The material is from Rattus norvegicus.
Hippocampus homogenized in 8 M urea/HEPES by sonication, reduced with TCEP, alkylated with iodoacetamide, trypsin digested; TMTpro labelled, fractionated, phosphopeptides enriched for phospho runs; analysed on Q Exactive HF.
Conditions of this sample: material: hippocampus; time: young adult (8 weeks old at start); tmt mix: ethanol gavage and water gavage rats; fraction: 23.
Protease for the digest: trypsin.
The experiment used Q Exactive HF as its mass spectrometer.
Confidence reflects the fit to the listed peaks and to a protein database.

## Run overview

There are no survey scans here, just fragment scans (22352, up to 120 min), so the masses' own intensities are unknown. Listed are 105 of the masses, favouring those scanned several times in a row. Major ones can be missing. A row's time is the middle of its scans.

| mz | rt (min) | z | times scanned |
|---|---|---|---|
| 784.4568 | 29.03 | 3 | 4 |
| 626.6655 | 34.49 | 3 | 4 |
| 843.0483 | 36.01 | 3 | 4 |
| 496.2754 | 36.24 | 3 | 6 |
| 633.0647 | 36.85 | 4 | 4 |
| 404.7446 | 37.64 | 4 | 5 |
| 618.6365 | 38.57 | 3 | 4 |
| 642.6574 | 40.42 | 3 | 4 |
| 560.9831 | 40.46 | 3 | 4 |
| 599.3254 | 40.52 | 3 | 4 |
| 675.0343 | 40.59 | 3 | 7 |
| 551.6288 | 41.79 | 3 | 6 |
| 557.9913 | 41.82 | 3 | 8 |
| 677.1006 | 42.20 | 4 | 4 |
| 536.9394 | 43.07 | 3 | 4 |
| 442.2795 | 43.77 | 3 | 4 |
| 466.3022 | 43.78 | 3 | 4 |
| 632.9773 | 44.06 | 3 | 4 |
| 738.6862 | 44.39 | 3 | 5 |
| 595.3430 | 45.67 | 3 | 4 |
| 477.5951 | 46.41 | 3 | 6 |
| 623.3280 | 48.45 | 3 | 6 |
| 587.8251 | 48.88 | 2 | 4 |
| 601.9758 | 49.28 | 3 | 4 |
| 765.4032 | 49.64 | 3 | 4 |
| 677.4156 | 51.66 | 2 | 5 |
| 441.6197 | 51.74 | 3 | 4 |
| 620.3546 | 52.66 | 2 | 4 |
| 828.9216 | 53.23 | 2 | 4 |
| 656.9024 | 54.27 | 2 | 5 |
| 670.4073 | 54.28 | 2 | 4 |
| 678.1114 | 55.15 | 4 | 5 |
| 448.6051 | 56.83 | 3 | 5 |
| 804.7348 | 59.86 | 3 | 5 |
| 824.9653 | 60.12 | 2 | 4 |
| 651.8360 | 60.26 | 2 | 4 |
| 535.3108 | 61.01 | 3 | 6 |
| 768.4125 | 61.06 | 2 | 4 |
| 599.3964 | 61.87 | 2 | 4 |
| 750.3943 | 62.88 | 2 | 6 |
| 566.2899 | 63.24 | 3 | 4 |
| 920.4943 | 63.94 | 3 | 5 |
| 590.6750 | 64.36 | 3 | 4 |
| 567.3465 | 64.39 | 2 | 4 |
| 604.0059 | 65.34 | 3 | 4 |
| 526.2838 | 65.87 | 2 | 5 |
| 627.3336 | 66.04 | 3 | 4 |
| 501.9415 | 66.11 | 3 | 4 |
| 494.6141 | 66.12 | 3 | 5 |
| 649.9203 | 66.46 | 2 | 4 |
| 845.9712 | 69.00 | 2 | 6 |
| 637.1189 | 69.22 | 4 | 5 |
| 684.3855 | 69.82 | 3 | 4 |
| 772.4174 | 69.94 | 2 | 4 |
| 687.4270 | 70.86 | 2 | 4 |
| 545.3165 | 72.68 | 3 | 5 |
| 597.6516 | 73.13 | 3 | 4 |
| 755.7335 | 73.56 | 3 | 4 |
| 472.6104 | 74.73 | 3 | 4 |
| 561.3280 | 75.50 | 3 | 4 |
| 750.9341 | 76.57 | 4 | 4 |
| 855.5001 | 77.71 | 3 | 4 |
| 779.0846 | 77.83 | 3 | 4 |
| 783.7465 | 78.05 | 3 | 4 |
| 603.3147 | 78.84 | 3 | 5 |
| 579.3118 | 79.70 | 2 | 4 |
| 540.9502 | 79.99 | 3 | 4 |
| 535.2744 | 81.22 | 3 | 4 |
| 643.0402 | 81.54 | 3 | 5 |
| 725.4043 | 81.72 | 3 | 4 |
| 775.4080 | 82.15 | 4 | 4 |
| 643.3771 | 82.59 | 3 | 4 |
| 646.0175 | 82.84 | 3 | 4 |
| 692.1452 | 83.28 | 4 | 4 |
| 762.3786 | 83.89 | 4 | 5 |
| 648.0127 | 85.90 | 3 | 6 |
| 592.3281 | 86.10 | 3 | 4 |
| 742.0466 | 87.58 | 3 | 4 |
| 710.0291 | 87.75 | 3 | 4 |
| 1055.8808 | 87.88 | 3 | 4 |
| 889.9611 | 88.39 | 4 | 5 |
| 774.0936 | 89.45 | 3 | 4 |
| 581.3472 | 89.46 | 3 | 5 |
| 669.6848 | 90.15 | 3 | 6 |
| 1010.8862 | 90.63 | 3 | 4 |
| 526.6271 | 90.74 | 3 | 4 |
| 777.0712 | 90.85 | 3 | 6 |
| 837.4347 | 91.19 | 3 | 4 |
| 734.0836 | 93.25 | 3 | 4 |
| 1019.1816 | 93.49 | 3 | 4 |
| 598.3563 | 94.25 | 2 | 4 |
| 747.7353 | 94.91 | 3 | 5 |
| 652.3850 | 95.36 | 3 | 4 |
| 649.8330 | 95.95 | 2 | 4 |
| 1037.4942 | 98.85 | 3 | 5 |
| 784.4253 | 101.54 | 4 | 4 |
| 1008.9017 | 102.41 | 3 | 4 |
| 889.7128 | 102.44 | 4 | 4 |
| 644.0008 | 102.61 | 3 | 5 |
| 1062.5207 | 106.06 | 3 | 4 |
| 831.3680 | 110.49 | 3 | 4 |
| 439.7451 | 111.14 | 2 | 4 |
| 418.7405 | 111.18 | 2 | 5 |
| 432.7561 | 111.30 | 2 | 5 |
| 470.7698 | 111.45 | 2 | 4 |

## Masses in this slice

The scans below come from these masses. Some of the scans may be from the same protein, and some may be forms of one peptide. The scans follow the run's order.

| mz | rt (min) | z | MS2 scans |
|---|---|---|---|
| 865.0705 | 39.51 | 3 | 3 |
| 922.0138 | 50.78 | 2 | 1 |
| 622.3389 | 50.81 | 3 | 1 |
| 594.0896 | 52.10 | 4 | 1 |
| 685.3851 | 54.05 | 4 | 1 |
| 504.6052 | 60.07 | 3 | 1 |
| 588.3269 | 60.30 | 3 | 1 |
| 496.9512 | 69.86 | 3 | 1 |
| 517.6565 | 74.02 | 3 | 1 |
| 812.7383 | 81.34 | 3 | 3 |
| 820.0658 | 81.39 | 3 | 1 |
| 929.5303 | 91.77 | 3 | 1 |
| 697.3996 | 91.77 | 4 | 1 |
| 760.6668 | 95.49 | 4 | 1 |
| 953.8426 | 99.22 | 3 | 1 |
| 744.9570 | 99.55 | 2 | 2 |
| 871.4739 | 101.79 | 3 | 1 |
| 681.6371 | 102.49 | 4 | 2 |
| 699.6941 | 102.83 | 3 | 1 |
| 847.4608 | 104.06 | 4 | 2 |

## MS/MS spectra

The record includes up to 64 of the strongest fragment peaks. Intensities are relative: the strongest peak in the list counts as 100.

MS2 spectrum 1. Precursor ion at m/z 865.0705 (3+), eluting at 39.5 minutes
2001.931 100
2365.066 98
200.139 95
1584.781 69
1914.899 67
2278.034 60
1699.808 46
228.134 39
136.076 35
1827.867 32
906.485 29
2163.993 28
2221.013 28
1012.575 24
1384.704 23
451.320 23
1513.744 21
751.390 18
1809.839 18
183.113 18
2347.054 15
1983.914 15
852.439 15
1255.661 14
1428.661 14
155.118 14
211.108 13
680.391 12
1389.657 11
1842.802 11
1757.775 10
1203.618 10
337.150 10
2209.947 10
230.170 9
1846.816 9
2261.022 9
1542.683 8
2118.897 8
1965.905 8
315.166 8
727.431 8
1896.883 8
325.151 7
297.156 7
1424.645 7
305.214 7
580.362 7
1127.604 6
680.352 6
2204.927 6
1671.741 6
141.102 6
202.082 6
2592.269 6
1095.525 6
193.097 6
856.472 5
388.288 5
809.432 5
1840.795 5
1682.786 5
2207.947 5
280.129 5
Possible identities:
#1 NLSGGYSSQDAEEQDREFEK(tmtpro): 99%
Protein: Tankyrase 1 binding protein 1 (Tnks1bp1, D3ZF26)
Fragment ions:
2001.931 100 = y14
2365.066 98 = n/a
200.139 95 = a2
1584.781 69 = y10
1914.899 67 = y13
2278.034 60 = n/a
1699.808 46 = y11
228.134 39 = b2
136.076 35 = imm Y
1827.867 32 = y12
906.485 29 = n/a
2163.993 28 = n/a
2221.013 28 = n/a
1012.575 24 = y5
1384.704 23 = y8
451.320 23 = y1
1513.744 21 = y9
751.390 18 = n/a
1809.839 18 = n/a
183.113 18 = n/a
2347.054 15 = n/a
1983.914 15 = y14-H2O
852.439 15 = n/a
1255.661 14 = y7
1428.661 14 = n/a
155.118 14 = n/a
211.108 13 = b2-NH3
680.391 12 = n/a
1389.657 11 = n/a
1842.802 11 = n/a
1757.775 10 = n/a
1203.618 10 = n/a
337.150 10 = n/a
2209.947 10 = n/a
230.170 9 = n/a
1846.816 9 = n/a
2261.022 9 = y17-H2O
1542.683 8 = n/a
2118.897 8 = n/a
1965.905 8 = n/a
315.166 8 = b3
727.431 8 = y3
1896.883 8 = y13-H2O
325.151 7 = n/a
297.156 7 = b3-H2O
1424.645 7 = n/a
305.214 7 = whole tag
580.362 7 = y2
1127.604 6 = y6
680.352 6 = n/a
2204.927 6 = n/a
1671.741 6 = n/a
141.102 6 = n/a
202.082 6 = internal-SGG
2592.269 6 = n/a
1095.525 6 = n/a
193.097 6 = n/a
856.472 5 = y4
388.288 5 = n/a
809.432 5 = n/a
1840.795 5 = n/a
1682.786 5 = y11-NH3
2207.947 5 = n/a
280.129 5 = n/a

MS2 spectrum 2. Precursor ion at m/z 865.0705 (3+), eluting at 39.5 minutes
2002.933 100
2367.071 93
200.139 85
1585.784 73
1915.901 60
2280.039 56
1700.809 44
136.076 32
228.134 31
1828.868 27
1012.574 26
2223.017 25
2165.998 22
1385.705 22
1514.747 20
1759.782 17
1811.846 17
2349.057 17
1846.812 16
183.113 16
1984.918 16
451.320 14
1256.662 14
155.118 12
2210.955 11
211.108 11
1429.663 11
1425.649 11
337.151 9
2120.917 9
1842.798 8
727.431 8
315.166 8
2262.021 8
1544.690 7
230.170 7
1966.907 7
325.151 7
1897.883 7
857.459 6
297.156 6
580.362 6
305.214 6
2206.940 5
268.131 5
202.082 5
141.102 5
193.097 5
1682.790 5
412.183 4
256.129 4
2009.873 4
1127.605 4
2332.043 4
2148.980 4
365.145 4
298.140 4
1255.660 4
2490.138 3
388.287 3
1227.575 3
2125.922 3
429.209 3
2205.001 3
The same precursor as scan 1 and at about the same time. Shared peaks include that scan's b2, b3, y1, y2, y3, y5, y6 and y7.
Possible identities:
#1 NLSGGYSSQDAEEQDREFEK(tmtpro): 90%
Protein: Tankyrase 1 binding protein 1 (Tnks1bp1, D3ZF26)
Fragment ions:
2002.933 100 = n/a
2367.071 93 = n/a
200.139 85 = a2
1585.784 73 = n/a
1915.901 60 = n/a
2280.039 56 = n/a
1700.809 44 = n/a
136.076 32 = imm Y
228.134 31 = b2
1828.868 27 = n/a
1012.574 26 = y5
2223.017 25 = n/a
2165.998 22 = n/a
1385.705 22 = n/a
1514.747 20 = n/a
1759.782 17 = n/a
1811.846 17 = n/a
2349.057 17 = y18-NH3
1846.812 16 = n/a
183.113 16 = n/a
1984.918 16 = y14-NH3
451.320 14 = y1
1256.662 14 = n/a
155.118 12 = n/a
2210.955 11 = n/a
211.108 11 = b2-NH3
1429.663 11 = n/a
1425.649 11 = n/a
337.151 9 = n/a
2120.917 9 = n/a
1842.798 8 = n/a
727.431 8 = y3
315.166 8 = b3
2262.021 8 = y17-NH3
1544.690 7 = n/a
230.170 7 = n/a
1966.907 7 = n/a
325.151 7 = n/a
1897.883 7 = y13-NH3
857.459 6 = n/a
297.156 6 = b3-H2O
580.362 6 = y2
305.214 6 = whole tag
2206.940 5 = n/a
268.131 5 = n/a
202.082 5 = internal-SGG
141.102 5 = n/a
193.097 5 = n/a
1682.790 5 = y11-NH3
412.183 4 = b5-NH3
256.129 4 = n/a
2009.873 4 = n/a
1127.605 4 = y6
2332.043 4 = n/a
2148.980 4 = n/a
365.145 4 = internal-SGGY
298.140 4 = b3-NH3
1255.660 4 = y7
2490.138 3 = n/a
388.287 3 = n/a
1227.575 3 = n/a
2125.922 3 = n/a
429.209 3 = b5
2205.001 3 = y16-NH3

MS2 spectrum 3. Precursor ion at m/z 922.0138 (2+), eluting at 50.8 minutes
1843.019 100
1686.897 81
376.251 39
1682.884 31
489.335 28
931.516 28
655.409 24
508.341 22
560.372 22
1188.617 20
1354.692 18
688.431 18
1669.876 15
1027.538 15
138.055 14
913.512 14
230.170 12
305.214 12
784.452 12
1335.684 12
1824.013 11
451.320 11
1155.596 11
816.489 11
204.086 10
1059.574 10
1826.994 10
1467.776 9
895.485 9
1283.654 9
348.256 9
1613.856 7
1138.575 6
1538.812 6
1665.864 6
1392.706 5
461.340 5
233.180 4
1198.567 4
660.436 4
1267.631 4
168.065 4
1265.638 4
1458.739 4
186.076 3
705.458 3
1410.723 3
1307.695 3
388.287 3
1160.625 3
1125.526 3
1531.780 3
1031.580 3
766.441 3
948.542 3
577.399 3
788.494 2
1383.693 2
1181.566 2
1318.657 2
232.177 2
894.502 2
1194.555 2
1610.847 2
Possible identities:
#1 (tmtpro)-AIAQQDQEFGK(tmtpro): 99%
Protein: Tankyrase 1 binding protein 1 (Tnks1bp1, D3ZF26)
Fragment ions:
1843.019 100 = precursor
1686.897 81 = n/a
376.251 39 = b1
1682.884 31 = n/a
489.335 28 = b2
931.516 28 = b6
655.409 24 = y3
508.341 22 = y2
560.372 22 = b3
1188.617 20 = b8
1354.692 18 = y9
688.431 18 = b4
1669.876 15 = n/a
1027.538 15 = y6
138.055 14 = n/a
913.512 14 = n/a
230.170 12 = n/a
305.214 12 = whole tag
784.452 12 = y4
1335.684 12 = b9
1824.013 11 = n/a
451.320 11 = y1
1155.596 11 = y7
816.489 11 = b5
204.086 10 = n/a
1059.574 10 = b7
1826.994 10 = n/a
1467.776 9 = y10
895.485 9 = y5-NH3
1283.654 9 = y8
348.256 9 = a1
1613.856 7 = n/a
1138.575 6 = y7-NH3
1538.812 6 = n/a
1665.864 6 = n/a
1392.706 5 = b10
461.340 5 = a2
233.180 4 = n/a
1198.567 4 = n/a
660.436 4 = a4
1267.631 4 = n/a
168.065 4 = n/a
1265.638 4 = y8-H2O
1458.739 4 = n/a
186.076 3 = n/a
705.458 3 = n/a
1410.723 3 = n/a
1307.695 3 = a9
388.287 3 = n/a
1160.625 3 = a8
1125.526 3 = n/a
1531.780 3 = n/a
1031.580 3 = a7
766.441 3 = y4-H2O
948.542 3 = n/a
577.399 3 = n/a
788.494 2 = a5
1383.693 2 = n/a
1181.566 2 = n/a
1318.657 2 = b9-NH3
232.177 2 = n/a
894.502 2 = y5-H2O
1194.555 2 = n/a
1610.847 2 = n/a

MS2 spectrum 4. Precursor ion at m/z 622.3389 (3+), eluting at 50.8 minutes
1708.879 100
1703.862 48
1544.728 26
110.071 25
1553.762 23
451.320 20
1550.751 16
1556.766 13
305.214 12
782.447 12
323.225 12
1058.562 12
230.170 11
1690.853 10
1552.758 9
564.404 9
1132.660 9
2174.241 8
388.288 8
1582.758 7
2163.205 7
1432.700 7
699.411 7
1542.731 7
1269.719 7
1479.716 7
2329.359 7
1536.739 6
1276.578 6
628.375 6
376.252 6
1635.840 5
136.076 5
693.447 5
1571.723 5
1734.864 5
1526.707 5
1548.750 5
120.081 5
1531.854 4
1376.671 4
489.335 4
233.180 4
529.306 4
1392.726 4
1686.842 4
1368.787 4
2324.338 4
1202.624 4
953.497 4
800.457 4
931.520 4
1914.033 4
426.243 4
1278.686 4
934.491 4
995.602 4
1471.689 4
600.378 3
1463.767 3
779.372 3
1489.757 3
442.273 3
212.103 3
Possible identities:
#1 (tmtpro)-AIAQQDQEFGK(tmtpro) plus a sodium ion in place of a proton (+21.982 Da), site not determined: 30%
Protein: Tankyrase 1 binding protein 1 (Tnks1bp1, D3ZF26), if the peptide is right
Fragment ions:
1708.879 100 = n/a
1703.862 48 = n/a
1544.728 26 = n/a
110.071 25 = n/a
1553.762 23 = n/a
451.320 20 = y1
1550.751 16 = n/a
1556.766 13 = n/a
305.214 12 = whole tag
782.447 12 = n/a
323.225 12 = n/a
1058.562 12 = n/a
230.170 11 = n/a
1690.853 10 = n/a
1552.758 9 = n/a
564.404 9 = n/a
1132.660 9 = n/a
2174.241 8 = n/a
388.288 8 = n/a
1582.758 7 = n/a
2163.205 7 = n/a
1432.700 7 = n/a
699.411 7 = n/a
1542.731 7 = n/a
1269.719 7 = n/a
1479.716 7 = n/a
2329.359 7 = n/a
1536.739 6 = n/a
1276.578 6 = n/a
628.375 6 = n/a
376.252 6 = b1
1635.840 5 = n/a
136.076 5 = n/a
693.447 5 = n/a
1571.723 5 = n/a
1734.864 5 = n/a
1526.707 5 = n/a
1548.750 5 = n/a
120.081 5 = imm F
1531.854 4 = n/a
1376.671 4 = y9
489.335 4 = b2
233.180 4 = n/a
529.306 4 = n/a
1392.726 4 = n/a
1686.842 4 = n/a
1368.787 4 = n/a
2324.338 4 = n/a
1202.624 4 = n/a
953.497 4 = b6
800.457 4 = n/a
931.520 4 = n/a
1914.033 4 = n/a
426.243 4 = n/a
1278.686 4 = n/a
934.491 4 = n/a
995.602 4 = n/a
1471.689 4 = n/a
600.378 3 = n/a
1463.767 3 = n/a
779.372 3 = n/a
1489.757 3 = y10
442.273 3 = n/a
212.103 3 = n/a

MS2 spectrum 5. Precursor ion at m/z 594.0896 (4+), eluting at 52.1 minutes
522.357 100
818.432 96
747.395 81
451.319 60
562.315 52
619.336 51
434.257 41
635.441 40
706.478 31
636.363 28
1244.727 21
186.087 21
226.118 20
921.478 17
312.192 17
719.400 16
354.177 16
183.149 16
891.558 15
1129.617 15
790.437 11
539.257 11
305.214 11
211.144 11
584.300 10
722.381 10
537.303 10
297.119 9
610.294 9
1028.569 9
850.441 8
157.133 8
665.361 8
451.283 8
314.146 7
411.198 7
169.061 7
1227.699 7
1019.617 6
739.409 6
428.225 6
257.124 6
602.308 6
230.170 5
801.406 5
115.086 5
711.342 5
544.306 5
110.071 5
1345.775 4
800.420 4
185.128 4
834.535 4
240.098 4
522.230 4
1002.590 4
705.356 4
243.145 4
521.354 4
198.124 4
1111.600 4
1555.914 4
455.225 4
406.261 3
Possible identities:
#1 (tmtpro)-EQGQAPITPQQGQALAK(tmtpro): 99%
Protein: Rho-related GTP-binding protein RhoG (Rhog, Q32PX6)
Fragment ions:
522.357 100 = y2
818.432 96 = b5
747.395 81 = b4
451.319 60 = y1
562.315 52 = b2
619.336 51 = b3
434.257 41 = b1
635.441 40 = y3
706.478 31 = y4
636.363 28 = n/a
1244.727 21 = y9
186.087 21 = internal-QG
226.118 20 = internal-PQ
921.478 17 = n/a
312.192 17 = internal-PIT
719.400 16 = a4
354.177 16 = internal-PQQ
183.149 16 = internal-PI-CO
891.558 15 = y6
1129.617 15 = b8
790.437 11 = a5
539.257 11 = internal-PQQGQ
305.214 11 = whole tag
211.144 11 = internal-PI
584.300 10 = n/a
722.381 10 = n/a
537.303 10 = internal-PITPQ
297.119 9 = n/a
610.294 9 = internal-PQQGQA
1028.569 9 = b7
850.441 8 = n/a
157.133 8 = internal-AL-CO
665.361 8 = internal-PITPQQ
451.283 8 = n/a
314.146 7 = internal-QGQ
411.198 7 = internal-PQQG
169.061 7 = n/a
1227.699 7 = y9-NH3
1019.617 6 = y7
739.409 6 = n/a
428.225 6 = n/a
257.124 6 = internal-QQ
602.308 6 = b3-NH3
230.170 5 = n/a
801.406 5 = b5-NH3
115.086 5 = n/a
711.342 5 = n/a
544.306 5 = b2-H2O
110.071 5 = n/a
1345.775 4 = y10
800.420 4 = b5-H2O
185.128 4 = internal-AL
834.535 4 = y5
240.098 4 = n/a
522.230 4 = n/a
1002.590 4 = y7-NH3
705.356 4 = n/a
243.145 4 = n/a
521.354 4 = n/a
198.124 4 = internal-PQ-CO
1111.600 4 = b8-H2O
1555.914 4 = y12
455.225 4 = internal-TPQQ
406.261 3 = a1

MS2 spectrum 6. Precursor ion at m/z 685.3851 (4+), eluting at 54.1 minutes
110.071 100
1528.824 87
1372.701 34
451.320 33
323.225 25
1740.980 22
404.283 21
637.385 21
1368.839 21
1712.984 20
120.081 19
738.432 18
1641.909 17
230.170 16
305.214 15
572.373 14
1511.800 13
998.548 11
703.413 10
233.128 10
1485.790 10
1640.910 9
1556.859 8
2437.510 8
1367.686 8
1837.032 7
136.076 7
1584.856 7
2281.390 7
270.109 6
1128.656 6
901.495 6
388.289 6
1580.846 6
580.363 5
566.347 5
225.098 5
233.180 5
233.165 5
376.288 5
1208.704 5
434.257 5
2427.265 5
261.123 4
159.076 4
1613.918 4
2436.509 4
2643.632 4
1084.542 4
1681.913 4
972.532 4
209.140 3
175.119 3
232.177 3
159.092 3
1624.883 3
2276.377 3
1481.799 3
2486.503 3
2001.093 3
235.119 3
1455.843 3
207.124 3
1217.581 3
Possible identities:
#1 (tmtpro)-EFK(tmtpro)DREDLVPYTGEK(tmtpro): 99%
Protein: Tropomodulin-1 (Tmod1, P70567)
Fragment ions:
110.071 100 = n/a
1528.824 87 = b7
1372.701 34 = n/a
451.320 33 = y1
323.225 25 = n/a
1740.980 22 = b9
404.283 21 = n/a
637.385 21 = y3
1368.839 21 = n/a
1712.984 20 = a9
120.081 19 = imm F
738.432 18 = y4
1641.909 17 = b8
230.170 16 = n/a
305.214 15 = whole tag
572.373 14 = n/a
1511.800 13 = b7-NH3
998.548 11 = y6
703.413 10 = n/a
233.128 10 = n/a
1485.790 10 = n/a
1640.910 9 = n/a
1556.859 8 = n/a
2437.510 8 = n/a
1367.686 8 = n/a
1837.032 7 = n/a
136.076 7 = imm Y
1584.856 7 = n/a
2281.390 7 = n/a
270.109 6 = n/a
1128.656 6 = b4
901.495 6 = y5
388.289 6 = n/a
1580.846 6 = n/a
580.363 5 = y2
566.347 5 = n/a
225.098 5 = n/a
233.180 5 = n/a
233.165 5 = n/a
376.288 5 = n/a
1208.704 5 = n/a
434.257 5 = b1
2427.265 5 = n/a
261.123 4 = n/a
159.076 4 = n/a
1613.918 4 = a8
2436.509 4 = n/a
2643.632 4 = n/a
1084.542 4 = n/a
1681.913 4 = n/a
972.532 4 = n/a
209.140 3 = n/a
175.119 3 = n/a
232.177 3 = n/a
159.092 3 = n/a
1624.883 3 = b8-NH3
2276.377 3 = n/a
1481.799 3 = n/a
2486.503 3 = n/a
2001.093 3 = b11
235.119 3 = n/a
1455.843 3 = n/a
207.124 3 = n/a
1217.581 3 = n/a

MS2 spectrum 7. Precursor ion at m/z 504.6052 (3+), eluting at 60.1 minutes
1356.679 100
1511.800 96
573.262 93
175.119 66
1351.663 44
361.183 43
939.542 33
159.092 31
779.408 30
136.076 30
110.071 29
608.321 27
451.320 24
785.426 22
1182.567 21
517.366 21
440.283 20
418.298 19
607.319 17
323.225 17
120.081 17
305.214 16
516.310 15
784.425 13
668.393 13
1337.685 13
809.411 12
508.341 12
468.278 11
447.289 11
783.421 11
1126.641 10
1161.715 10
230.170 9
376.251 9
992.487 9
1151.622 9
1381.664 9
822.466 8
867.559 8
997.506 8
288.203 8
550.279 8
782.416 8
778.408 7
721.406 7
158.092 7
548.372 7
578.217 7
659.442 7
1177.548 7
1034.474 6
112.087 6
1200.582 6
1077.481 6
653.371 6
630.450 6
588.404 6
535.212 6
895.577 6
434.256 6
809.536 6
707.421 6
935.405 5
Possible identities:
#1 (tmtpro)-IVLATDPDADR plus a sodium ion in place of a proton (+21.982 Da), site not determined: 90%
Protein: RCG40012, isoform CRA_a (Pgm2l1, A6I6M0)
Fragment ions:
1356.679 100 = n/a
1511.800 96 = precursor
573.262 93 = y5
175.119 66 = y1
1351.663 44 = n/a
361.183 43 = y3
939.542 33 = b6
159.092 31 = n/a
779.408 30 = n/a
136.076 30 = n/a
110.071 29 = n/a
608.321 27 = n/a
451.320 24 = n/a
785.426 22 = n/a
1182.567 21 = n/a
517.366 21 = b2
440.283 20 = n/a
418.298 19 = b1
607.319 17 = n/a
323.225 17 = n/a
120.081 17 = n/a
305.214 16 = whole tag
516.310 15 = n/a
784.425 13 = n/a
668.393 13 = n/a
1337.685 13 = b10
809.411 12 = n/a
508.341 12 = n/a
468.278 11 = n/a
447.289 11 = n/a
783.421 11 = n/a
1126.641 10 = n/a
1161.715 10 = n/a
230.170 9 = n/a
376.251 9 = n/a
992.487 9 = n/a
1151.622 9 = b8
1381.664 9 = n/a
822.466 8 = n/a
867.559 8 = n/a
997.506 8 = n/a
288.203 8 = n/a
550.279 8 = n/a
782.416 8 = n/a
778.408 7 = n/a
721.406 7 = n/a
158.092 7 = y1-NH3
548.372 7 = n/a
578.217 7 = n/a
659.442 7 = n/a
1177.548 7 = n/a
1034.474 6 = n/a
112.087 6 = imm R-NH3
1200.582 6 = n/a
1077.481 6 = y10-NH3
653.371 6 = n/a
630.450 6 = b3
588.404 6 = n/a
535.212 6 = n/a
895.577 6 = n/a
434.256 6 = n/a
809.536 6 = n/a
707.421 6 = n/a
935.405 5 = n/a

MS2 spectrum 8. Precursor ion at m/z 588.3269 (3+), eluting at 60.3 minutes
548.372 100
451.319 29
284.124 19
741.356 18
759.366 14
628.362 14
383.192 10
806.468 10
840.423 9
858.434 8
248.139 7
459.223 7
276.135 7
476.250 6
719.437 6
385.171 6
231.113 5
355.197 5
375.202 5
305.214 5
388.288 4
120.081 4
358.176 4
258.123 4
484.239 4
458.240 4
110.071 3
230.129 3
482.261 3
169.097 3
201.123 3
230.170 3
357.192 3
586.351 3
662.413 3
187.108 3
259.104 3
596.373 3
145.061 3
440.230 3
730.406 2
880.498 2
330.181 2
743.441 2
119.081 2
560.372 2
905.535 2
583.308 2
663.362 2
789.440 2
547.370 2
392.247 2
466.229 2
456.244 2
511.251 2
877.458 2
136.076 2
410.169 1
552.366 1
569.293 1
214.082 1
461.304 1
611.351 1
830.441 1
Possible identities:
#1 QFVTPADVVSGNPK(tmtpro): 99%
Protein: Plastin-3 (Pls3, Q63598)
Fragment ions:
548.372 100 = y2
451.319 29 = y1
284.124 19 = internal-PAD
741.356 18 = b7-H2O
759.366 14 = b7
628.362 14 = n/a
383.192 10 = internal-PADV
806.468 10 = y5
840.423 9 = b8-H2O
858.434 8 = b8
248.139 7 = a2
459.223 7 = b4-NH3
276.135 7 = b2
476.250 6 = b4
719.437 6 = y4
385.171 6 = internal-TPAD
231.113 5 = n/a
355.197 5 = n/a
375.202 5 = b3
305.214 5 = whole tag
388.288 4 = n/a
120.081 4 = imm F
358.176 4 = b3-NH3
258.123 4 = b2-H2O
484.239 4 = n/a
458.240 4 = b4-H2O
110.071 3 = n/a
230.129 3 = n/a
482.261 3 = internal-PADVV
169.097 3 = internal-PA
201.123 3 = internal-VT
230.170 3 = n/a
357.192 3 = b3-H2O
586.351 3 = n/a
662.413 3 = y3
187.108 3 = internal-VS
259.104 3 = internal-SGN
596.373 3 = n/a
145.061 3 = internal-SG
440.230 3 = n/a
730.406 2 = n/a
880.498 2 = n/a
330.181 2 = n/a
743.441 2 = n/a
119.081 2 = n/a
560.372 2 = n/a
905.535 2 = y6
583.308 2 = n/a
663.362 2 = n/a
789.440 2 = y5-NH3
547.370 2 = n/a
392.247 2 = n/a
466.229 2 = n/a
456.244 2 = n/a
511.251 2 = n/a
877.458 2 = n/a
136.076 2 = n/a
410.169 1 = n/a
552.366 1 = n/a
569.293 1 = internal-PADVVS
214.082 1 = n/a
461.304 1 = n/a
611.351 1 = n/a
830.441 1 = a8

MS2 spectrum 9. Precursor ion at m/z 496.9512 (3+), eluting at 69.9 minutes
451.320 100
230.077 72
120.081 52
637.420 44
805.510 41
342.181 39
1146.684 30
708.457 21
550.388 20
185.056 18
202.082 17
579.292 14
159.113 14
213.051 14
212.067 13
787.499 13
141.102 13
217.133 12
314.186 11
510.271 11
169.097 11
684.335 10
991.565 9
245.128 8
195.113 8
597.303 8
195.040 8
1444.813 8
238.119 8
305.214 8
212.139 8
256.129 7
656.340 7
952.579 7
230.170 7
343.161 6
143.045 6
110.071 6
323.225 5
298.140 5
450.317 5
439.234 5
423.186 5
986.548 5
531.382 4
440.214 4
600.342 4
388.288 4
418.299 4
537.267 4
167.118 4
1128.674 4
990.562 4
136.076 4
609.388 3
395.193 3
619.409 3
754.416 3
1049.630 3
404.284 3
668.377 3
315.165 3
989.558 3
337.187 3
Possible identities:
#1 DNLPPFPASVK(tmtpro): 99%
Protein: Gephyrin (Gphn, Q03555)
Fragment ions:
451.320 100 = y1
230.077 72 = b2
120.081 52 = imm F
637.420 44 = y3
805.510 41 = y5
342.181 39 = internal-PPF
1146.684 30 = y8
708.457 21 = y4
550.388 20 = y2
185.056 18 = n/a
202.082 17 = a2
579.292 14 = n/a
159.113 14 = n/a
213.051 14 = b2-NH3
212.067 13 = b2-H2O
787.499 13 = y5-H2O
141.102 13 = internal-PA-CO
217.133 12 = internal-PF-CO
314.186 11 = n/a
510.271 11 = internal-PPFPA
169.097 11 = internal-PA
684.335 10 = b6
991.565 9 = n/a
245.128 8 = internal-PF
195.113 8 = internal-PP
597.303 8 = internal-PPFPAS
195.040 8 = n/a
1444.813 8 = n/a
238.119 8 = internal-PAS-H2O
305.214 8 = whole tag
212.139 8 = n/a
256.129 7 = internal-PAS
656.340 7 = a6
952.579 7 = y6
230.170 7 = n/a
343.161 6 = b3
143.045 6 = n/a
110.071 6 = n/a
323.225 5 = n/a
298.140 5 = n/a
450.317 5 = n/a
439.234 5 = internal-PPFP
423.186 5 = b4-NH3
986.548 5 = n/a
531.382 4 = n/a
440.214 4 = b4
600.342 4 = n/a
388.288 4 = n/a
418.299 4 = n/a
537.267 4 = b5
167.118 4 = internal-PP-CO
1128.674 4 = y8-H2O
990.562 4 = n/a
136.076 4 = n/a
609.388 3 = n/a
395.193 3 = n/a
619.409 3 = y3-H2O
754.416 3 = n/a
1049.630 3 = y7
404.284 3 = n/a
668.377 3 = n/a
315.165 3 = a3
989.558 3 = n/a
337.187 3 = n/a

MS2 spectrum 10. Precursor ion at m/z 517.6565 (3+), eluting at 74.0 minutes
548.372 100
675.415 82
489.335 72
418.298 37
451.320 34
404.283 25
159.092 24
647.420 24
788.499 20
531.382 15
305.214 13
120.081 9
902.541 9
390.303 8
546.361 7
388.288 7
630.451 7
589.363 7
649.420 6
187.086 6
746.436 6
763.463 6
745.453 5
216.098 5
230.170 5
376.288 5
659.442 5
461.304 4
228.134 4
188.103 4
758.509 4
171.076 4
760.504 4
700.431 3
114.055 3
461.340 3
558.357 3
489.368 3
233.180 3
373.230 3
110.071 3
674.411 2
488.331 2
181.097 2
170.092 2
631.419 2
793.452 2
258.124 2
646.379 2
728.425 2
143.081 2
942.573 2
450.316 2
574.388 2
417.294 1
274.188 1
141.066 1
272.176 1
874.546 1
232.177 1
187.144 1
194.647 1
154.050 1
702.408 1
Possible identities:
#1 (tmtpro)-LAWINTPK(tmtpro): 99%
Protein: Peroxiredoxin-1 (Prdx1, Q63716)
Fragment ions:
548.372 100 = y2
675.415 82 = b3
489.335 72 = b2
418.298 37 = b1
451.320 34 = y1
404.283 25 = n/a
159.092 24 = imm W
647.420 24 = a3
788.499 20 = b4
531.382 15 = n/a
305.214 13 = whole tag
120.081 9 = n/a
902.541 9 = b5
390.303 8 = a1
546.361 7 = n/a
388.288 7 = n/a
630.451 7 = n/a
589.363 7 = n/a
649.420 6 = y3
187.086 6 = n/a
746.436 6 = y4-NH3
763.463 6 = y4
745.453 5 = y4-H2O
216.098 5 = internal-NT
230.170 5 = n/a
376.288 5 = n/a
659.442 5 = n/a
461.304 4 = n/a
228.134 4 = internal-IN
188.103 4 = internal-NT-CO
758.509 4 = n/a
171.076 4 = n/a
760.504 4 = a4
700.431 3 = n/a
114.055 3 = n/a
461.340 3 = a2
558.357 3 = n/a
489.368 3 = n/a
233.180 3 = n/a
373.230 3 = y4-H2O++
110.071 3 = n/a
674.411 2 = n/a
488.331 2 = n/a
181.097 2 = n/a
170.092 2 = n/a
631.419 2 = n/a
793.452 2 = n/a
258.124 2 = internal-AW
646.379 2 = n/a
728.425 2 = n/a
143.081 2 = n/a
942.573 2 = n/a
450.316 2 = n/a
574.388 2 = n/a
417.294 1 = n/a
274.188 1 = n/a
141.066 1 = n/a
272.176 1 = n/a
874.546 1 = a5
232.177 1 = n/a
187.144 1 = n/a
194.647 1 = n/a
154.050 1 = n/a
702.408 1 = n/a

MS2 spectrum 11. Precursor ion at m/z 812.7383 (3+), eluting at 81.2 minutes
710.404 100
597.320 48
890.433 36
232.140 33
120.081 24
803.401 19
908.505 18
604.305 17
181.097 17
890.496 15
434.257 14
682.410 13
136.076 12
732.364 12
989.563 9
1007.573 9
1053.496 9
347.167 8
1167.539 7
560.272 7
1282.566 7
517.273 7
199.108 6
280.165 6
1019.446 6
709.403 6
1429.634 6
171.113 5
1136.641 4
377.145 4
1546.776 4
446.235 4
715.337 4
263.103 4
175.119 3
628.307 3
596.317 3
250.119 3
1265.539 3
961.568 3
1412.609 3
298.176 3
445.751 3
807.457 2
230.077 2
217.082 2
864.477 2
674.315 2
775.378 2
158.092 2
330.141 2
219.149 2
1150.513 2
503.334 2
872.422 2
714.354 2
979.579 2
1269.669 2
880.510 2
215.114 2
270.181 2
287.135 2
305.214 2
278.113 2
Possible identities:
#1 (tmtpro)-EYIPTVFDNYSAQSAVDGR: 99%
Protein: Rho-related GTP-binding protein RhoG (Rhog, Q32PX6)
Fragment ions:
710.404 100 = b3
597.320 48 = b2
890.433 36 = y9
232.140 33 = y2
120.081 24 = imm F
803.401 19 = y8
908.505 18 = b5
604.305 17 = y6
181.097 17 = internal-PT-H2O
890.496 15 = b5-H2O
434.257 14 = b1
682.410 13 = a3
136.076 12 = imm Y
732.364 12 = y7
989.563 9 = b6-H2O
1007.573 9 = b6
1053.496 9 = y10
347.167 8 = y3
1167.539 7 = y11
560.272 7 = internal-PTVFD
1282.566 7 = y12
517.273 7 = y5
199.108 6 = internal-PT
280.165 6 = internal-PTV-H2O
1019.446 6 = n/a
709.403 6 = n/a
1429.634 6 = y13
171.113 5 = internal-AV
1136.641 4 = b7-H2O
377.145 4 = internal-FDN
1546.776 4 = b10
446.235 4 = y4
715.337 4 = y7-NH3
263.103 4 = internal-FD
175.119 3 = y1
628.307 3 = n/a
596.317 3 = n/a
250.119 3 = internal-NY-CO
1265.539 3 = y12-NH3
961.568 3 = n/a
1412.609 3 = y13-NH3
298.176 3 = internal-PTV
445.751 3 = n/a
807.457 2 = b4
230.077 2 = internal-DN
217.082 2 = n/a
864.477 2 = n/a
674.315 2 = internal-PTVFDN
775.378 2 = n/a
158.092 2 = y1-NH3
330.141 2 = y3-NH3
219.149 2 = n/a
1150.513 2 = y11-NH3
503.334 2 = n/a
872.422 2 = y9-H2O
714.354 2 = y7-H2O
979.579 2 = a6
1269.669 2 = b8
880.510 2 = a5
215.114 2 = y2-NH3
270.181 2 = n/a
287.135 2 = internal-SAQ
305.214 2 = whole tag
278.113 2 = internal-NY

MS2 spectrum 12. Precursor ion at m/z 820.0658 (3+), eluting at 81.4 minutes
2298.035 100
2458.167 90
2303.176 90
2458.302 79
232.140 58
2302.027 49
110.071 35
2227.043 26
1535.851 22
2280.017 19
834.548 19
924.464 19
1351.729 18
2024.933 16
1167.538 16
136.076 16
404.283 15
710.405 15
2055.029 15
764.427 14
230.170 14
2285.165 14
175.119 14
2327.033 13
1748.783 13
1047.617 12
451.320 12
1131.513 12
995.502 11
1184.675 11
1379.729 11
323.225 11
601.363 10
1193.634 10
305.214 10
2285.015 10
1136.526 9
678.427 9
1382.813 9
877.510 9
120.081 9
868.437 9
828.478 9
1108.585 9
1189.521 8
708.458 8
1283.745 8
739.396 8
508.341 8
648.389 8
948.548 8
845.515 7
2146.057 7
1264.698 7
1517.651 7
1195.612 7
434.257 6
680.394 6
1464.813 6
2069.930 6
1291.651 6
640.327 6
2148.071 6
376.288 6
Possible identities:
#1 (tmtpro)-EYIPTVFDNYSAQSAVDGR + a sodium ion in place of a proton (+21.982 Da) (site open): 35%
Protein: Rho-related GTP-binding protein RhoG (Rhog, Q32PX6), if the peptide is right
Fragment ions:
2298.035 100 = n/a
2458.167 90 = precursor
2303.176 90 = n/a
2458.302 79 = n/a
232.140 58 = y2
2302.027 49 = n/a
110.071 35 = n/a
2227.043 26 = b17
1535.851 22 = n/a
2280.017 19 = n/a
834.548 19 = n/a
924.464 19 = n/a
1351.729 18 = n/a
2024.933 16 = y18
1167.538 16 = y11
136.076 16 = imm Y
404.283 15 = n/a
710.405 15 = b3
2055.029 15 = n/a
764.427 14 = n/a
230.170 14 = n/a
2285.165 14 = n/a
175.119 14 = y1
2327.033 13 = n/a
1748.783 13 = y16
1047.617 12 = n/a
451.320 12 = n/a
1131.513 12 = n/a
995.502 11 = n/a
1184.675 11 = n/a
1379.729 11 = n/a
323.225 11 = n/a
601.363 10 = n/a
1193.634 10 = n/a
305.214 10 = whole tag
2285.015 10 = n/a
1136.526 9 = n/a
678.427 9 = n/a
1382.813 9 = n/a
877.510 9 = n/a
120.081 9 = imm F
868.437 9 = n/a
828.478 9 = n/a
1108.585 9 = n/a
1189.521 8 = n/a
708.458 8 = n/a
1283.745 8 = n/a
739.396 8 = n/a
508.341 8 = n/a
648.389 8 = n/a
948.548 8 = n/a
845.515 7 = n/a
2146.057 7 = n/a
1264.698 7 = n/a
1517.651 7 = n/a
1195.612 7 = n/a
434.257 6 = b1
680.394 6 = n/a
1464.813 6 = n/a
2069.930 6 = n/a
1291.651 6 = b8
640.327 6 = n/a
2148.071 6 = n/a
376.288 6 = n/a

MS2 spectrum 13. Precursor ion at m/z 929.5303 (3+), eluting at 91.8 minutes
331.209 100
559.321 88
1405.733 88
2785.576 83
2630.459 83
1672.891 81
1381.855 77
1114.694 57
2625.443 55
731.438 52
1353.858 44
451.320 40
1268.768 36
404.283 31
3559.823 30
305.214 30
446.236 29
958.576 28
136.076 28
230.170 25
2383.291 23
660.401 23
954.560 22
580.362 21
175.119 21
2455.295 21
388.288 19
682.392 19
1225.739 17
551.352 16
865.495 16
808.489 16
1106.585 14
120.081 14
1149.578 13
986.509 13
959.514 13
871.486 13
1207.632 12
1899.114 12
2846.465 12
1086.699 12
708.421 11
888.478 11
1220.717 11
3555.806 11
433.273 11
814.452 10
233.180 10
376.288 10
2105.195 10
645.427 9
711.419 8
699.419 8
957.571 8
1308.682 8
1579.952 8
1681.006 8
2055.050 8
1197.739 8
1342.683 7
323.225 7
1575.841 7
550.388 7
Possible identities:
#1 (tmtpro)-VFMK(tmtpro)PGLPTTFATLDIDGVR: 99%
Protein: Gephyrin (Gphn, Q03555)
Fragment ions:
331.209 100 = y3
559.321 88 = y5
1405.733 88 = y13
2785.576 83 = n/a
2630.459 83 = n/a
1672.891 81 = y16
1381.855 77 = b7
1114.694 57 = b4
2625.443 55 = n/a
731.438 52 = b8-NH3++
1353.858 44 = a7
451.320 40 = n/a
1268.768 36 = b6
404.283 31 = b1
3559.823 30 = n/a
305.214 30 = whole tag
446.236 29 = y4
958.576 28 = n/a
136.076 28 = n/a
230.170 25 = n/a
2383.291 23 = y19
660.401 23 = n/a
954.560 22 = n/a
580.362 21 = n/a
175.119 21 = y1
2455.295 21 = n/a
388.288 19 = n/a
682.392 19 = b3
1225.739 17 = n/a
551.352 16 = b2
865.495 16 = n/a
808.489 16 = n/a
1106.585 14 = y10
120.081 14 = imm F
1149.578 13 = n/a
986.509 13 = n/a
959.514 13 = y9
871.486 13 = n/a
1207.632 12 = y11
1899.114 12 = b12
2846.465 12 = n/a
1086.699 12 = a4
708.421 11 = n/a
888.478 11 = y8
1220.717 11 = n/a
3555.806 11 = n/a
433.273 11 = n/a
814.452 10 = n/a
233.180 10 = n/a
376.288 10 = a1
2105.195 10 = y17
645.427 9 = n/a
711.419 8 = internal-FMK(tmtpro)
699.419 8 = n/a
957.571 8 = n/a
1308.682 8 = y12
1579.952 8 = b9
1681.006 8 = b10
2055.050 8 = n/a
1197.739 8 = n/a
1342.683 7 = n/a
323.225 7 = n/a
1575.841 7 = y15
550.388 7 = n/a

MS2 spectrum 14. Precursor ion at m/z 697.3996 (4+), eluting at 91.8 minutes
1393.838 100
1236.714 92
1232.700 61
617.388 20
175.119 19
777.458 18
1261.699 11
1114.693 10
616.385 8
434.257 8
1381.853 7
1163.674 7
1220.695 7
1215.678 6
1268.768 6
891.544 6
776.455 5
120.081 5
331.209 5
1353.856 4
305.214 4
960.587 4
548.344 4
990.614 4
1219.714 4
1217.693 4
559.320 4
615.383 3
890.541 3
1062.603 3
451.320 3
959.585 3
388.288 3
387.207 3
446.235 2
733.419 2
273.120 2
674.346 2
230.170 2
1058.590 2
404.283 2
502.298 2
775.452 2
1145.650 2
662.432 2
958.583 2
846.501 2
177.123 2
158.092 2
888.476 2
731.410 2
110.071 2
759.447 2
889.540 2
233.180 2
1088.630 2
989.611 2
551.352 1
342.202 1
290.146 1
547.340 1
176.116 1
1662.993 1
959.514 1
The same neutral mass as scan 13, in a different charge state and at about the same time. Recurring here: that scan's b6, b7, y1, y3, y4, y5, y8 and y9.
Possible identities:
#1 (tmtpro)-VFMK(tmtpro)PGLPTTFATLDIDGVR: 90%
Protein: Gephyrin (Gphn, Q03555)
Fragment ions:
1393.838 100 = n/a
1236.714 92 = n/a
1232.700 61 = n/a
617.388 20 = n/a
175.119 19 = y1
777.458 18 = n/a
1261.699 11 = n/a
1114.693 10 = b4
616.385 8 = n/a
434.257 8 = n/a
1381.853 7 = b7
1163.674 7 = n/a
1220.695 7 = n/a
1215.678 6 = n/a
1268.768 6 = b6
891.544 6 = n/a
776.455 5 = n/a
120.081 5 = imm F
331.209 5 = y3
1353.856 4 = a7
305.214 4 = whole tag
960.587 4 = n/a
548.344 4 = n/a
990.614 4 = n/a
1219.714 4 = n/a
1217.693 4 = n/a
559.320 4 = y5
615.383 3 = n/a
890.541 3 = n/a
1062.603 3 = n/a
451.320 3 = n/a
959.585 3 = n/a
388.288 3 = n/a
387.207 3 = n/a
446.235 2 = y4
733.419 2 = n/a
273.120 2 = n/a
674.346 2 = y6
230.170 2 = n/a
1058.590 2 = n/a
404.283 2 = b1
502.298 2 = n/a
775.452 2 = n/a
1145.650 2 = n/a
662.432 2 = n/a
958.583 2 = n/a
846.501 2 = n/a
177.123 2 = n/a
158.092 2 = y1-NH3
888.476 2 = y8
731.410 2 = n/a
110.071 2 = n/a
759.447 2 = n/a
889.540 2 = n/a
233.180 2 = n/a
1088.630 2 = n/a
989.611 2 = n/a
551.352 1 = b2
342.202 1 = n/a
290.146 1 = n/a
547.340 1 = n/a
176.116 1 = n/a
1662.993 1 = b10-H2O
959.514 1 = y9

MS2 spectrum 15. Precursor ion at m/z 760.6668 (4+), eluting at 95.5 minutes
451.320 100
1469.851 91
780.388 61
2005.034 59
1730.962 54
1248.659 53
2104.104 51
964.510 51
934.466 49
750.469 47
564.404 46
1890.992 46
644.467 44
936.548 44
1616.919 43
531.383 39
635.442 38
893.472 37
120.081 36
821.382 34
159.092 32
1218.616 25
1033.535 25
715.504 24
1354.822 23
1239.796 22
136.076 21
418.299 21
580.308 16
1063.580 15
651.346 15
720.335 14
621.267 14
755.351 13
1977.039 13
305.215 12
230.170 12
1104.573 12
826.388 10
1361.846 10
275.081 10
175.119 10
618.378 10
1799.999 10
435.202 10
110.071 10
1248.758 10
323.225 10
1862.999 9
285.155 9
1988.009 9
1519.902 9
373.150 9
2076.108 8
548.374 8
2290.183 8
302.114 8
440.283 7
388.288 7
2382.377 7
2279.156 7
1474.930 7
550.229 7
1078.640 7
Possible identities: not identified

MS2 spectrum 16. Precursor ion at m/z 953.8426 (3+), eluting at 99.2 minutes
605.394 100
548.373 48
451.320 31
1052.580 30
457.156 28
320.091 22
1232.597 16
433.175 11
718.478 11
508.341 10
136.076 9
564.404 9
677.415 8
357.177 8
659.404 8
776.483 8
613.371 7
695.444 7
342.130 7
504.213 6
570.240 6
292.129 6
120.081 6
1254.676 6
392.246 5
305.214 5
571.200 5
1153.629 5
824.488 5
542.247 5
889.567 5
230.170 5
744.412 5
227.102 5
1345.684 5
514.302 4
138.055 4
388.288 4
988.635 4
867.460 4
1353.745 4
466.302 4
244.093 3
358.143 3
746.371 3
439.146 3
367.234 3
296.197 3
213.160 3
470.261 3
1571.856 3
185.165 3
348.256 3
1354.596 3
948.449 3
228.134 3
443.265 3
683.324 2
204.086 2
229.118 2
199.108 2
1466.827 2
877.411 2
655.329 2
Possible identities:
#1 FPVVAVMSTGNELLNPEDDLLPGK(tmtpro): 90%
Protein: Gephyrin (Gphn, Q03555)
Fragment ions:
605.394 100 = y3
548.373 48 = n/a
451.320 31 = y1
1052.580 30 = n/a
457.156 28 = internal-PEDD
320.091 22 = n/a
1232.597 16 = b12
433.175 11 = n/a
718.478 11 = y4
508.341 10 = y2
136.076 9 = n/a
564.404 9 = n/a
677.415 8 = n/a
357.177 8 = internal-NEL
659.404 8 = n/a
776.483 8 = n/a
613.371 7 = b6
695.444 7 = n/a
342.130 7 = internal-PED
504.213 6 = n/a
570.240 6 = internal-PEDDL
292.129 6 = n/a
120.081 6 = imm F
1254.676 6 = n/a
392.246 5 = n/a
305.214 5 = whole tag
571.200 5 = n/a
1153.629 5 = n/a
824.488 5 = n/a
542.247 5 = n/a
889.567 5 = n/a
230.170 5 = n/a
744.412 5 = b7
227.102 5 = n/a
1345.684 5 = b13
514.302 4 = b5
138.055 4 = n/a
388.288 4 = n/a
988.635 4 = n/a
867.460 4 = n/a
1353.745 4 = n/a
466.302 4 = internal-PVVAV
244.093 3 = n/a
358.143 3 = n/a
746.371 3 = n/a
439.146 3 = n/a
367.234 3 = internal-PVVA
296.197 3 = internal-PVV
213.160 3 = n/a
470.261 3 = internal-NELL
1571.856 3 = n/a
185.165 3 = n/a
348.256 3 = n/a
1354.596 3 = n/a
948.449 3 = n/a
228.134 3 = n/a
443.265 3 = b4
683.324 2 = internal-PEDDLL
204.086 2 = n/a
229.118 2 = n/a
199.108 2 = n/a
1466.827 2 = n/a
877.411 2 = n/a
655.329 2 = n/a

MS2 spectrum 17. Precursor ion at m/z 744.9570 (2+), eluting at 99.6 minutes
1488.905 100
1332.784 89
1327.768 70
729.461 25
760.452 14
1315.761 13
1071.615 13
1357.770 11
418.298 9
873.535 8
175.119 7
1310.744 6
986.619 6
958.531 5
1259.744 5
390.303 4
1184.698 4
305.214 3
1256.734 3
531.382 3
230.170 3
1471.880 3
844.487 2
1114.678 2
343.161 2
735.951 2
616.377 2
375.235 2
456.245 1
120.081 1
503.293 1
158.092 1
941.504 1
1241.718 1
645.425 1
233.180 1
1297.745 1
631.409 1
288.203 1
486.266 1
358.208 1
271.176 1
Possible identities:
#1 (tmtpro)-IINDLLQSLR: 99%
Protein: Far upstream element-binding protein 2 (Khsrp, Q99PF5)
Fragment ions:
1488.905 100 = precursor
1332.784 89 = n/a
1327.768 70 = n/a
729.461 25 = y6
760.452 14 = b4
1315.761 13 = n/a
1071.615 13 = y9
1357.770 11 = n/a
418.298 9 = b1
873.535 8 = b5
175.119 7 = y1
1310.744 6 = n/a
986.619 6 = b6
958.531 5 = y8
1259.744 5 = n/a
390.303 4 = a1
1184.698 4 = n/a
305.214 3 = whole tag
1256.734 3 = n/a
531.382 3 = b2
230.170 3 = n/a
1471.880 3 = n/a
844.487 2 = y7
1114.678 2 = b7
343.161 2 = internal-IND
735.951 2 = precursor-H2O++
616.377 2 = y5
375.235 2 = y3
456.245 1 = internal-INDL
120.081 1 = n/a
503.293 1 = y4
158.092 1 = y1-NH3
941.504 1 = y8-NH3
1241.718 1 = n/a
645.425 1 = b3
233.180 1 = n/a
1297.745 1 = n/a
631.409 1 = n/a
288.203 1 = y2
486.266 1 = y4-NH3
358.208 1 = y3-NH3
271.176 1 = y2-NH3

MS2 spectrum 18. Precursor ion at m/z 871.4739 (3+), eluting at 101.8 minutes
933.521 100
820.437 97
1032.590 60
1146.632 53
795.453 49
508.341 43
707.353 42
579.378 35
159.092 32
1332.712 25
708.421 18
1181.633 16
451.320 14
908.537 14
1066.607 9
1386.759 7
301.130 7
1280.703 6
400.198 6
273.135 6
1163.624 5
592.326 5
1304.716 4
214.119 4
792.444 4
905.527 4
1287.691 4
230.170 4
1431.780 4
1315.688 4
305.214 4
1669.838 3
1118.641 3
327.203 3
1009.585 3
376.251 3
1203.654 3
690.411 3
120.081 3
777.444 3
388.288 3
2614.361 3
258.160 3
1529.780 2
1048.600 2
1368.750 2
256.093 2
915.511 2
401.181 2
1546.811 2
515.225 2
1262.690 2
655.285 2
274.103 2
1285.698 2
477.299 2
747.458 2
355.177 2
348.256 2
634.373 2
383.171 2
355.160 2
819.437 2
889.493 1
Possible identities:
#1 (tmtpro)-ATDDIIVNWVN(deam)GTLSEAGK(tmtpro): 99%
Protein: Plastin-3 (Pls3, Q63598)
Fragment ions:
933.521 100 = b6
820.437 97 = b5
1032.590 60 = b7
1146.632 53 = b8
795.453 49 = y5
508.341 43 = y2
707.353 42 = b4
579.378 35 = y3
159.092 32 = imm W
1332.712 25 = b9
708.421 18 = y4
1181.633 16 = y9
451.320 14 = y1
908.537 14 = y6
1066.607 9 = y8
1386.759 7 = n/a
301.130 7 = internal-NW
1280.703 6 = y10
400.198 6 = internal-VNW
273.135 6 = internal-NW-CO
1163.624 5 = y9-H2O
592.326 5 = b3
1304.716 4 = a9
214.119 4 = internal-VN
792.444 4 = a5
905.527 4 = a6
1287.691 4 = n/a
230.170 4 = n/a
1431.780 4 = b10
1315.688 4 = b9-NH3
305.214 4 = whole tag
1669.838 3 = n/a
1118.641 3 = a8
327.203 3 = internal-IVN
1009.585 3 = y7
376.251 3 = b1
1203.654 3 = n/a
690.411 3 = y4-H2O
120.081 3 = n/a
777.444 3 = y5-H2O
388.288 3 = n/a
2614.361 3 = n/a
258.160 3 = n/a
1529.780 2 = b11-NH3
1048.600 2 = y8-H2O
1368.750 2 = n/a
256.093 2 = internal-N(deam)GT-H2O
915.511 2 = b6-H2O
401.181 2 = internal-WVN(deam)
1546.811 2 = b11
515.225 2 = internal-NWVN(deam)
1262.690 2 = y10-H2O
655.285 2 = n/a
274.103 2 = internal-N(deam)GT
1285.698 2 = n/a
477.299 2 = b2
747.458 2 = n/a
355.177 2 = n/a
348.256 2 = a1
634.373 2 = n/a
383.171 2 = n/a
355.160 2 = n/a
819.437 2 = n/a
889.493 1 = n/a

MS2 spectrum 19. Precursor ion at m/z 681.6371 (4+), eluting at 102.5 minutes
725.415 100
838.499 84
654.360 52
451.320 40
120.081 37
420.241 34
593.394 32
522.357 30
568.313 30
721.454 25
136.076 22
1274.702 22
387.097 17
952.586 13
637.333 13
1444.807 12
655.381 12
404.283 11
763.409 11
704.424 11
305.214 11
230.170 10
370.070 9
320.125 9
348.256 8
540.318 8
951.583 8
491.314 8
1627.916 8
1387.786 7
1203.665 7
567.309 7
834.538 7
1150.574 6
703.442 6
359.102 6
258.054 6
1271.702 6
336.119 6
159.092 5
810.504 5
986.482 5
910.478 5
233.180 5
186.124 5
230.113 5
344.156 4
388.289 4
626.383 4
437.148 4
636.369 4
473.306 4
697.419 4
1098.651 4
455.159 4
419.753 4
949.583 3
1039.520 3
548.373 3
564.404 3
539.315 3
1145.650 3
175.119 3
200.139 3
Possible identities:
#1 (tmtpro)-VSYALLFGDYLTQNIQAAK(tmtpro): 99%
Protein: Protein sel-1 homolog 1 (Sel1l, Q80Z70)
Fragment ions:
725.415 100 = b4
838.499 84 = b5
654.360 52 = n/a
451.320 40 = y1
120.081 37 = imm F
420.241 34 = n/a
593.394 32 = y3
522.357 30 = y2
568.313 30 = n/a
721.454 25 = y4
136.076 22 = imm Y
1274.702 22 = n/a
387.097 17 = n/a
952.586 13 = n/a
637.333 13 = n/a
1444.807 12 = n/a
655.381 12 = n/a
404.283 11 = b1
763.409 11 = n/a
704.424 11 = y4-NH3
305.214 11 = whole tag
230.170 10 = n/a
370.070 9 = n/a
320.125 9 = internal-FGD
348.256 8 = n/a
540.318 8 = n/a
951.583 8 = b6
491.314 8 = b2
1627.916 8 = n/a
1387.786 7 = n/a
1203.665 7 = n/a
567.309 7 = n/a
834.538 7 = y5
1150.574 6 = n/a
703.442 6 = y4-H2O
359.102 6 = n/a
258.054 6 = n/a
1271.702 6 = n/a
336.119 6 = internal-GDY
159.092 5 = n/a
810.504 5 = a5
986.482 5 = n/a
910.478 5 = n/a
233.180 5 = n/a
186.124 5 = n/a
230.113 5 = internal-TQ
344.156 4 = internal-TQN
388.289 4 = n/a
626.383 4 = a3
437.148 4 = n/a
636.369 4 = b3-H2O
473.306 4 = b2-H2O
697.419 4 = a4
1098.651 4 = b7
455.159 4 = n/a
419.753 4 = n/a
949.583 3 = n/a
1039.520 3 = n/a
548.373 3 = n/a
564.404 3 = n/a
539.315 3 = n/a
1145.650 3 = n/a
175.119 3 = n/a
200.139 3 = n/a

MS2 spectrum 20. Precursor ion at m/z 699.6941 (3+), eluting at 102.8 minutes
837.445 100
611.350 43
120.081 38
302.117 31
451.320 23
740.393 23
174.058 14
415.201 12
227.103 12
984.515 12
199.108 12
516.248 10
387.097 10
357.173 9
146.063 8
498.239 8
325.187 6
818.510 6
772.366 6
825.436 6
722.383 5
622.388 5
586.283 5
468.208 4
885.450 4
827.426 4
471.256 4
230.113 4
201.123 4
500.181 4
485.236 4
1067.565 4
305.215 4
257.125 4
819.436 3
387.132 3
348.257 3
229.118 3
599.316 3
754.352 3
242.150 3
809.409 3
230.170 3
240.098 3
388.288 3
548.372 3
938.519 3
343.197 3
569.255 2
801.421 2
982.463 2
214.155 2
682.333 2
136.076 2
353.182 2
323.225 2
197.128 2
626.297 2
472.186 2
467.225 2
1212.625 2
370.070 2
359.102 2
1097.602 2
Possible identities:
#1 (ac)-MQLTQQLDLFPEC(cam)K(tmtpro): 99%
Protein: Tp53rk binding protein (Tprkb, M0RBP8)
Fragment ions:
837.445 100 = y4
611.350 43 = y2
120.081 38 = imm F
302.117 31 = b2
451.320 23 = y1
740.393 23 = y3
174.058 14 = b1
415.201 12 = b3
227.103 12 = internal-PE
984.515 12 = y5
199.108 12 = internal-PE-CO
516.248 10 = b4
387.097 10 = n/a
357.173 9 = n/a
146.063 8 = a1
498.239 8 = b4-H2O
325.187 6 = internal-QLT-H2O
818.510 6 = n/a
772.366 6 = b6
825.436 6 = n/a
722.383 5 = y3-H2O
622.388 5 = n/a
586.283 5 = n/a
468.208 4 = n/a
885.450 4 = b7
827.426 4 = n/a
471.256 4 = internal-QLTQ
230.113 4 = internal-TQ
201.123 4 = internal-LD-CO
500.181 4 = n/a
485.236 4 = internal-QQLD
1067.565 4 = n/a
305.215 4 = whole tag
257.125 4 = internal-QQ
819.436 3 = y4-H2O
387.132 3 = internal-PEC(cam)
348.257 3 = n/a
229.118 3 = internal-LD
599.316 3 = n/a
754.352 3 = b6-H2O
242.150 3 = internal-QL
809.409 3 = n/a
230.170 3 = n/a
240.098 3 = n/a
388.288 3 = n/a
548.372 3 = n/a
938.519 3 = n/a
343.197 3 = internal-QLT
569.255 2 = n/a
801.421 2 = n/a
982.463 2 = b8-H2O
214.155 2 = internal-QL-CO
682.333 2 = n/a
136.076 2 = n/a
353.182 2 = n/a
323.225 2 = n/a
197.128 2 = n/a
626.297 2 = b5-H2O
472.186 2 = n/a
467.225 2 = n/a
1212.625 2 = y7
370.070 2 = n/a
359.102 2 = n/a
1097.602 2 = y6

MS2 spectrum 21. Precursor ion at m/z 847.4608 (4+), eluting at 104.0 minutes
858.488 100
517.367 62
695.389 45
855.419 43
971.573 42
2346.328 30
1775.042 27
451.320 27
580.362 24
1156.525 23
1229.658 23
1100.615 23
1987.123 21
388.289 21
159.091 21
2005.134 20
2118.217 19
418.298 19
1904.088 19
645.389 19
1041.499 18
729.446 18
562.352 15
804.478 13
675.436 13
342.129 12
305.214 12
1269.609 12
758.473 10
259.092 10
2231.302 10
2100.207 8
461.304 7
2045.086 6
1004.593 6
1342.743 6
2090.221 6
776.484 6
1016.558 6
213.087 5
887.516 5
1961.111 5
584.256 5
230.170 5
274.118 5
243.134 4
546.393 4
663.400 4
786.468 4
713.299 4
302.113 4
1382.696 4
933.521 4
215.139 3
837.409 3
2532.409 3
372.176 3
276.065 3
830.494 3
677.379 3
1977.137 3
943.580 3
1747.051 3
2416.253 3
Possible identities:
#1 (tmtpro)-IVPDEIEEIK(tmtpro)ETLIDWC(cam)DEK(tmtpro): 99%
Protein: Gephyrin (Gphn, Q03555)
Fragment ions:
858.488 100 = b5
517.367 62 = b2
695.389 45 = y3
855.419 43 = y4
971.573 42 = b6
2346.328 30 = b15
1775.042 27 = b10
451.320 27 = y1
580.362 24 = y2
1156.525 23 = y6
1229.658 23 = b8
1100.615 23 = b7
1987.123 21 = b12-H2O
388.289 21 = n/a
159.091 21 = imm W
2005.134 20 = b12
2118.217 19 = b13
418.298 19 = b1
1904.088 19 = b11
645.389 19 = internal-K(tmtpro)ET-H2O
1041.499 18 = y5
729.446 18 = b4
562.352 15 = y2-H2O
804.478 13 = internal-EEIK(tmtpro)
675.436 13 = internal-EIK(tmtpro)
342.129 12 = internal-PDE
305.214 12 = whole tag
1269.609 12 = y7
758.473 10 = n/a
259.092 10 = internal-EE
2231.302 10 = b14
2100.207 8 = b13-H2O
461.304 7 = n/a
2045.086 6 = y11
1004.593 6 = n/a
1342.743 6 = b9
2090.221 6 = a13
776.484 6 = internal-IK(tmtpro)ET
1016.558 6 = n/a
213.087 5 = internal-PD
887.516 5 = n/a
1961.111 5 = n/a
584.256 5 = internal-PDEIE
230.170 5 = n/a
274.118 5 = internal-DW-CO
243.134 4 = internal-EI
546.393 4 = internal-IK(tmtpro)
663.400 4 = internal-K(tmtpro)ET
786.468 4 = n/a
713.299 4 = internal-PDEIEE
302.113 4 = internal-DW
1382.696 4 = y8
933.521 4 = n/a
215.139 3 = internal-TL
837.409 3 = y4-H2O
2532.409 3 = b16
372.176 3 = internal-EIE
276.065 3 = internal-C(cam)D
830.494 3 = a5
677.379 3 = y3-H2O
1977.137 3 = a12
943.580 3 = a6
1747.051 3 = a10
2416.253 3 = y14

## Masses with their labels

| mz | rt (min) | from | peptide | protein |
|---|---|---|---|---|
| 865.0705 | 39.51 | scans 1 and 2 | NLSGGYSSQDAEEQDREFEK(tmtpro) | Tnks1bp1 |
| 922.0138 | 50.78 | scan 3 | (tmtpro)-AIAQQDQEFGK(tmtpro) | Tnks1bp1 |
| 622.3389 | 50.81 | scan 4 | (tmtpro)-AIAQQDQEFGK(tmtpro) + a sodium ion in place of a proton (+21.982 Da) (site open) (only a guess) | Tnks1bp1, if the peptide is right |
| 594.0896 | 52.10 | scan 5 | (tmtpro)-EQGQAPITPQQGQALAK(tmtpro) | Rhog |
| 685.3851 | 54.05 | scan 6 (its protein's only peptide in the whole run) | (tmtpro)-EFK(tmtpro)DREDLVPYTGEK(tmtpro) | Tmod1 (rests on one peptide) |
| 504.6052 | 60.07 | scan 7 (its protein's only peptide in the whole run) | (tmtpro)-IVLATDPDADR with a sodium ion in place of a proton (+21.982 Da) (unlocalised) | Pgm2l1 (rests on one peptide) |
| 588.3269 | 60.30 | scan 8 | QFVTPADVVSGNPK(tmtpro) | Pls3 |
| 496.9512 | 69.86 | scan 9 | DNLPPFPASVK(tmtpro) | Gphn |
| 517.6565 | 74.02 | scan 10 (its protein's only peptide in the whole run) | (tmtpro)-LAWINTPK(tmtpro) | Prdx1 (rests on one peptide) |
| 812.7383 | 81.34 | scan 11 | (tmtpro)-EYIPTVFDNYSAQSAVDGR | Rhog |
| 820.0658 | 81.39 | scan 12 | (tmtpro)-EYIPTVFDNYSAQSAVDGR plus a sodium ion in place of a proton (+21.982 Da), site not determined (only a guess) | Rhog, if the peptide is right |
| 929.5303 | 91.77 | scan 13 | (tmtpro)-VFMK(tmtpro)PGLPTTFATLDIDGVR | Gphn |
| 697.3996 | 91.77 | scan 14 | (tmtpro)-VFMK(tmtpro)PGLPTTFATLDIDGVR | Gphn |
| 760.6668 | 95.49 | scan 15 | unlabelled | - |
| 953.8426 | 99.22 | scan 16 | FPVVAVMSTGNELLNPEDDLLPGK(tmtpro) | Gphn |
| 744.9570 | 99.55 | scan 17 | (tmtpro)-IINDLLQSLR | Khsrp |
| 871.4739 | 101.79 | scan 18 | (tmtpro)-ATDDIIVNWVN(deam)GTLSEAGK(tmtpro) | Pls3 |
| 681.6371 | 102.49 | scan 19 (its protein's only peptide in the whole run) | (tmtpro)-VSYALLFGDYLTQNIQAAK(tmtpro) | Sel1l (rests on one peptide) |
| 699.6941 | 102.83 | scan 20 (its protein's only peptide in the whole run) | (ac)-MQLTQQLDLFPEC(cam)K(tmtpro) | Tprkb (rests on one peptide) |
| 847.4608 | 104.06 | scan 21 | (tmtpro)-IVPDEIEEIK(tmtpro)ETLIDWC(cam)DEK(tmtpro) | Gphn |

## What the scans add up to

- Scans 1, 2 and 3: 2 peptides of Tankyrase 1 binding protein 1 (Tnks1bp1, D3ZF26). These scans cover residues 901-920 and 932-942 of its 1705 residues. Scan 4 may belong here too.
- Scans 5 and 11: 2 peptides of Rho-related GTP-binding protein RhoG (Rhog, Q32PX6). These scans cover residues 31-49 and 131-147 of its 191 residues. Scan 12 may belong here too.
- Scans 8 and 18: 2 peptides of Plastin-3 (Pls3, Q63598). These scans cover residues 351-364 and 519-537 of its 630 residues.
- Scans 9, 13, 14, 16 and 21: 4 peptides of Gephyrin (Gphn, Q03555). These scans cover residues 58-77, 395-405, 530-553 and 631-650 of its 768 residues.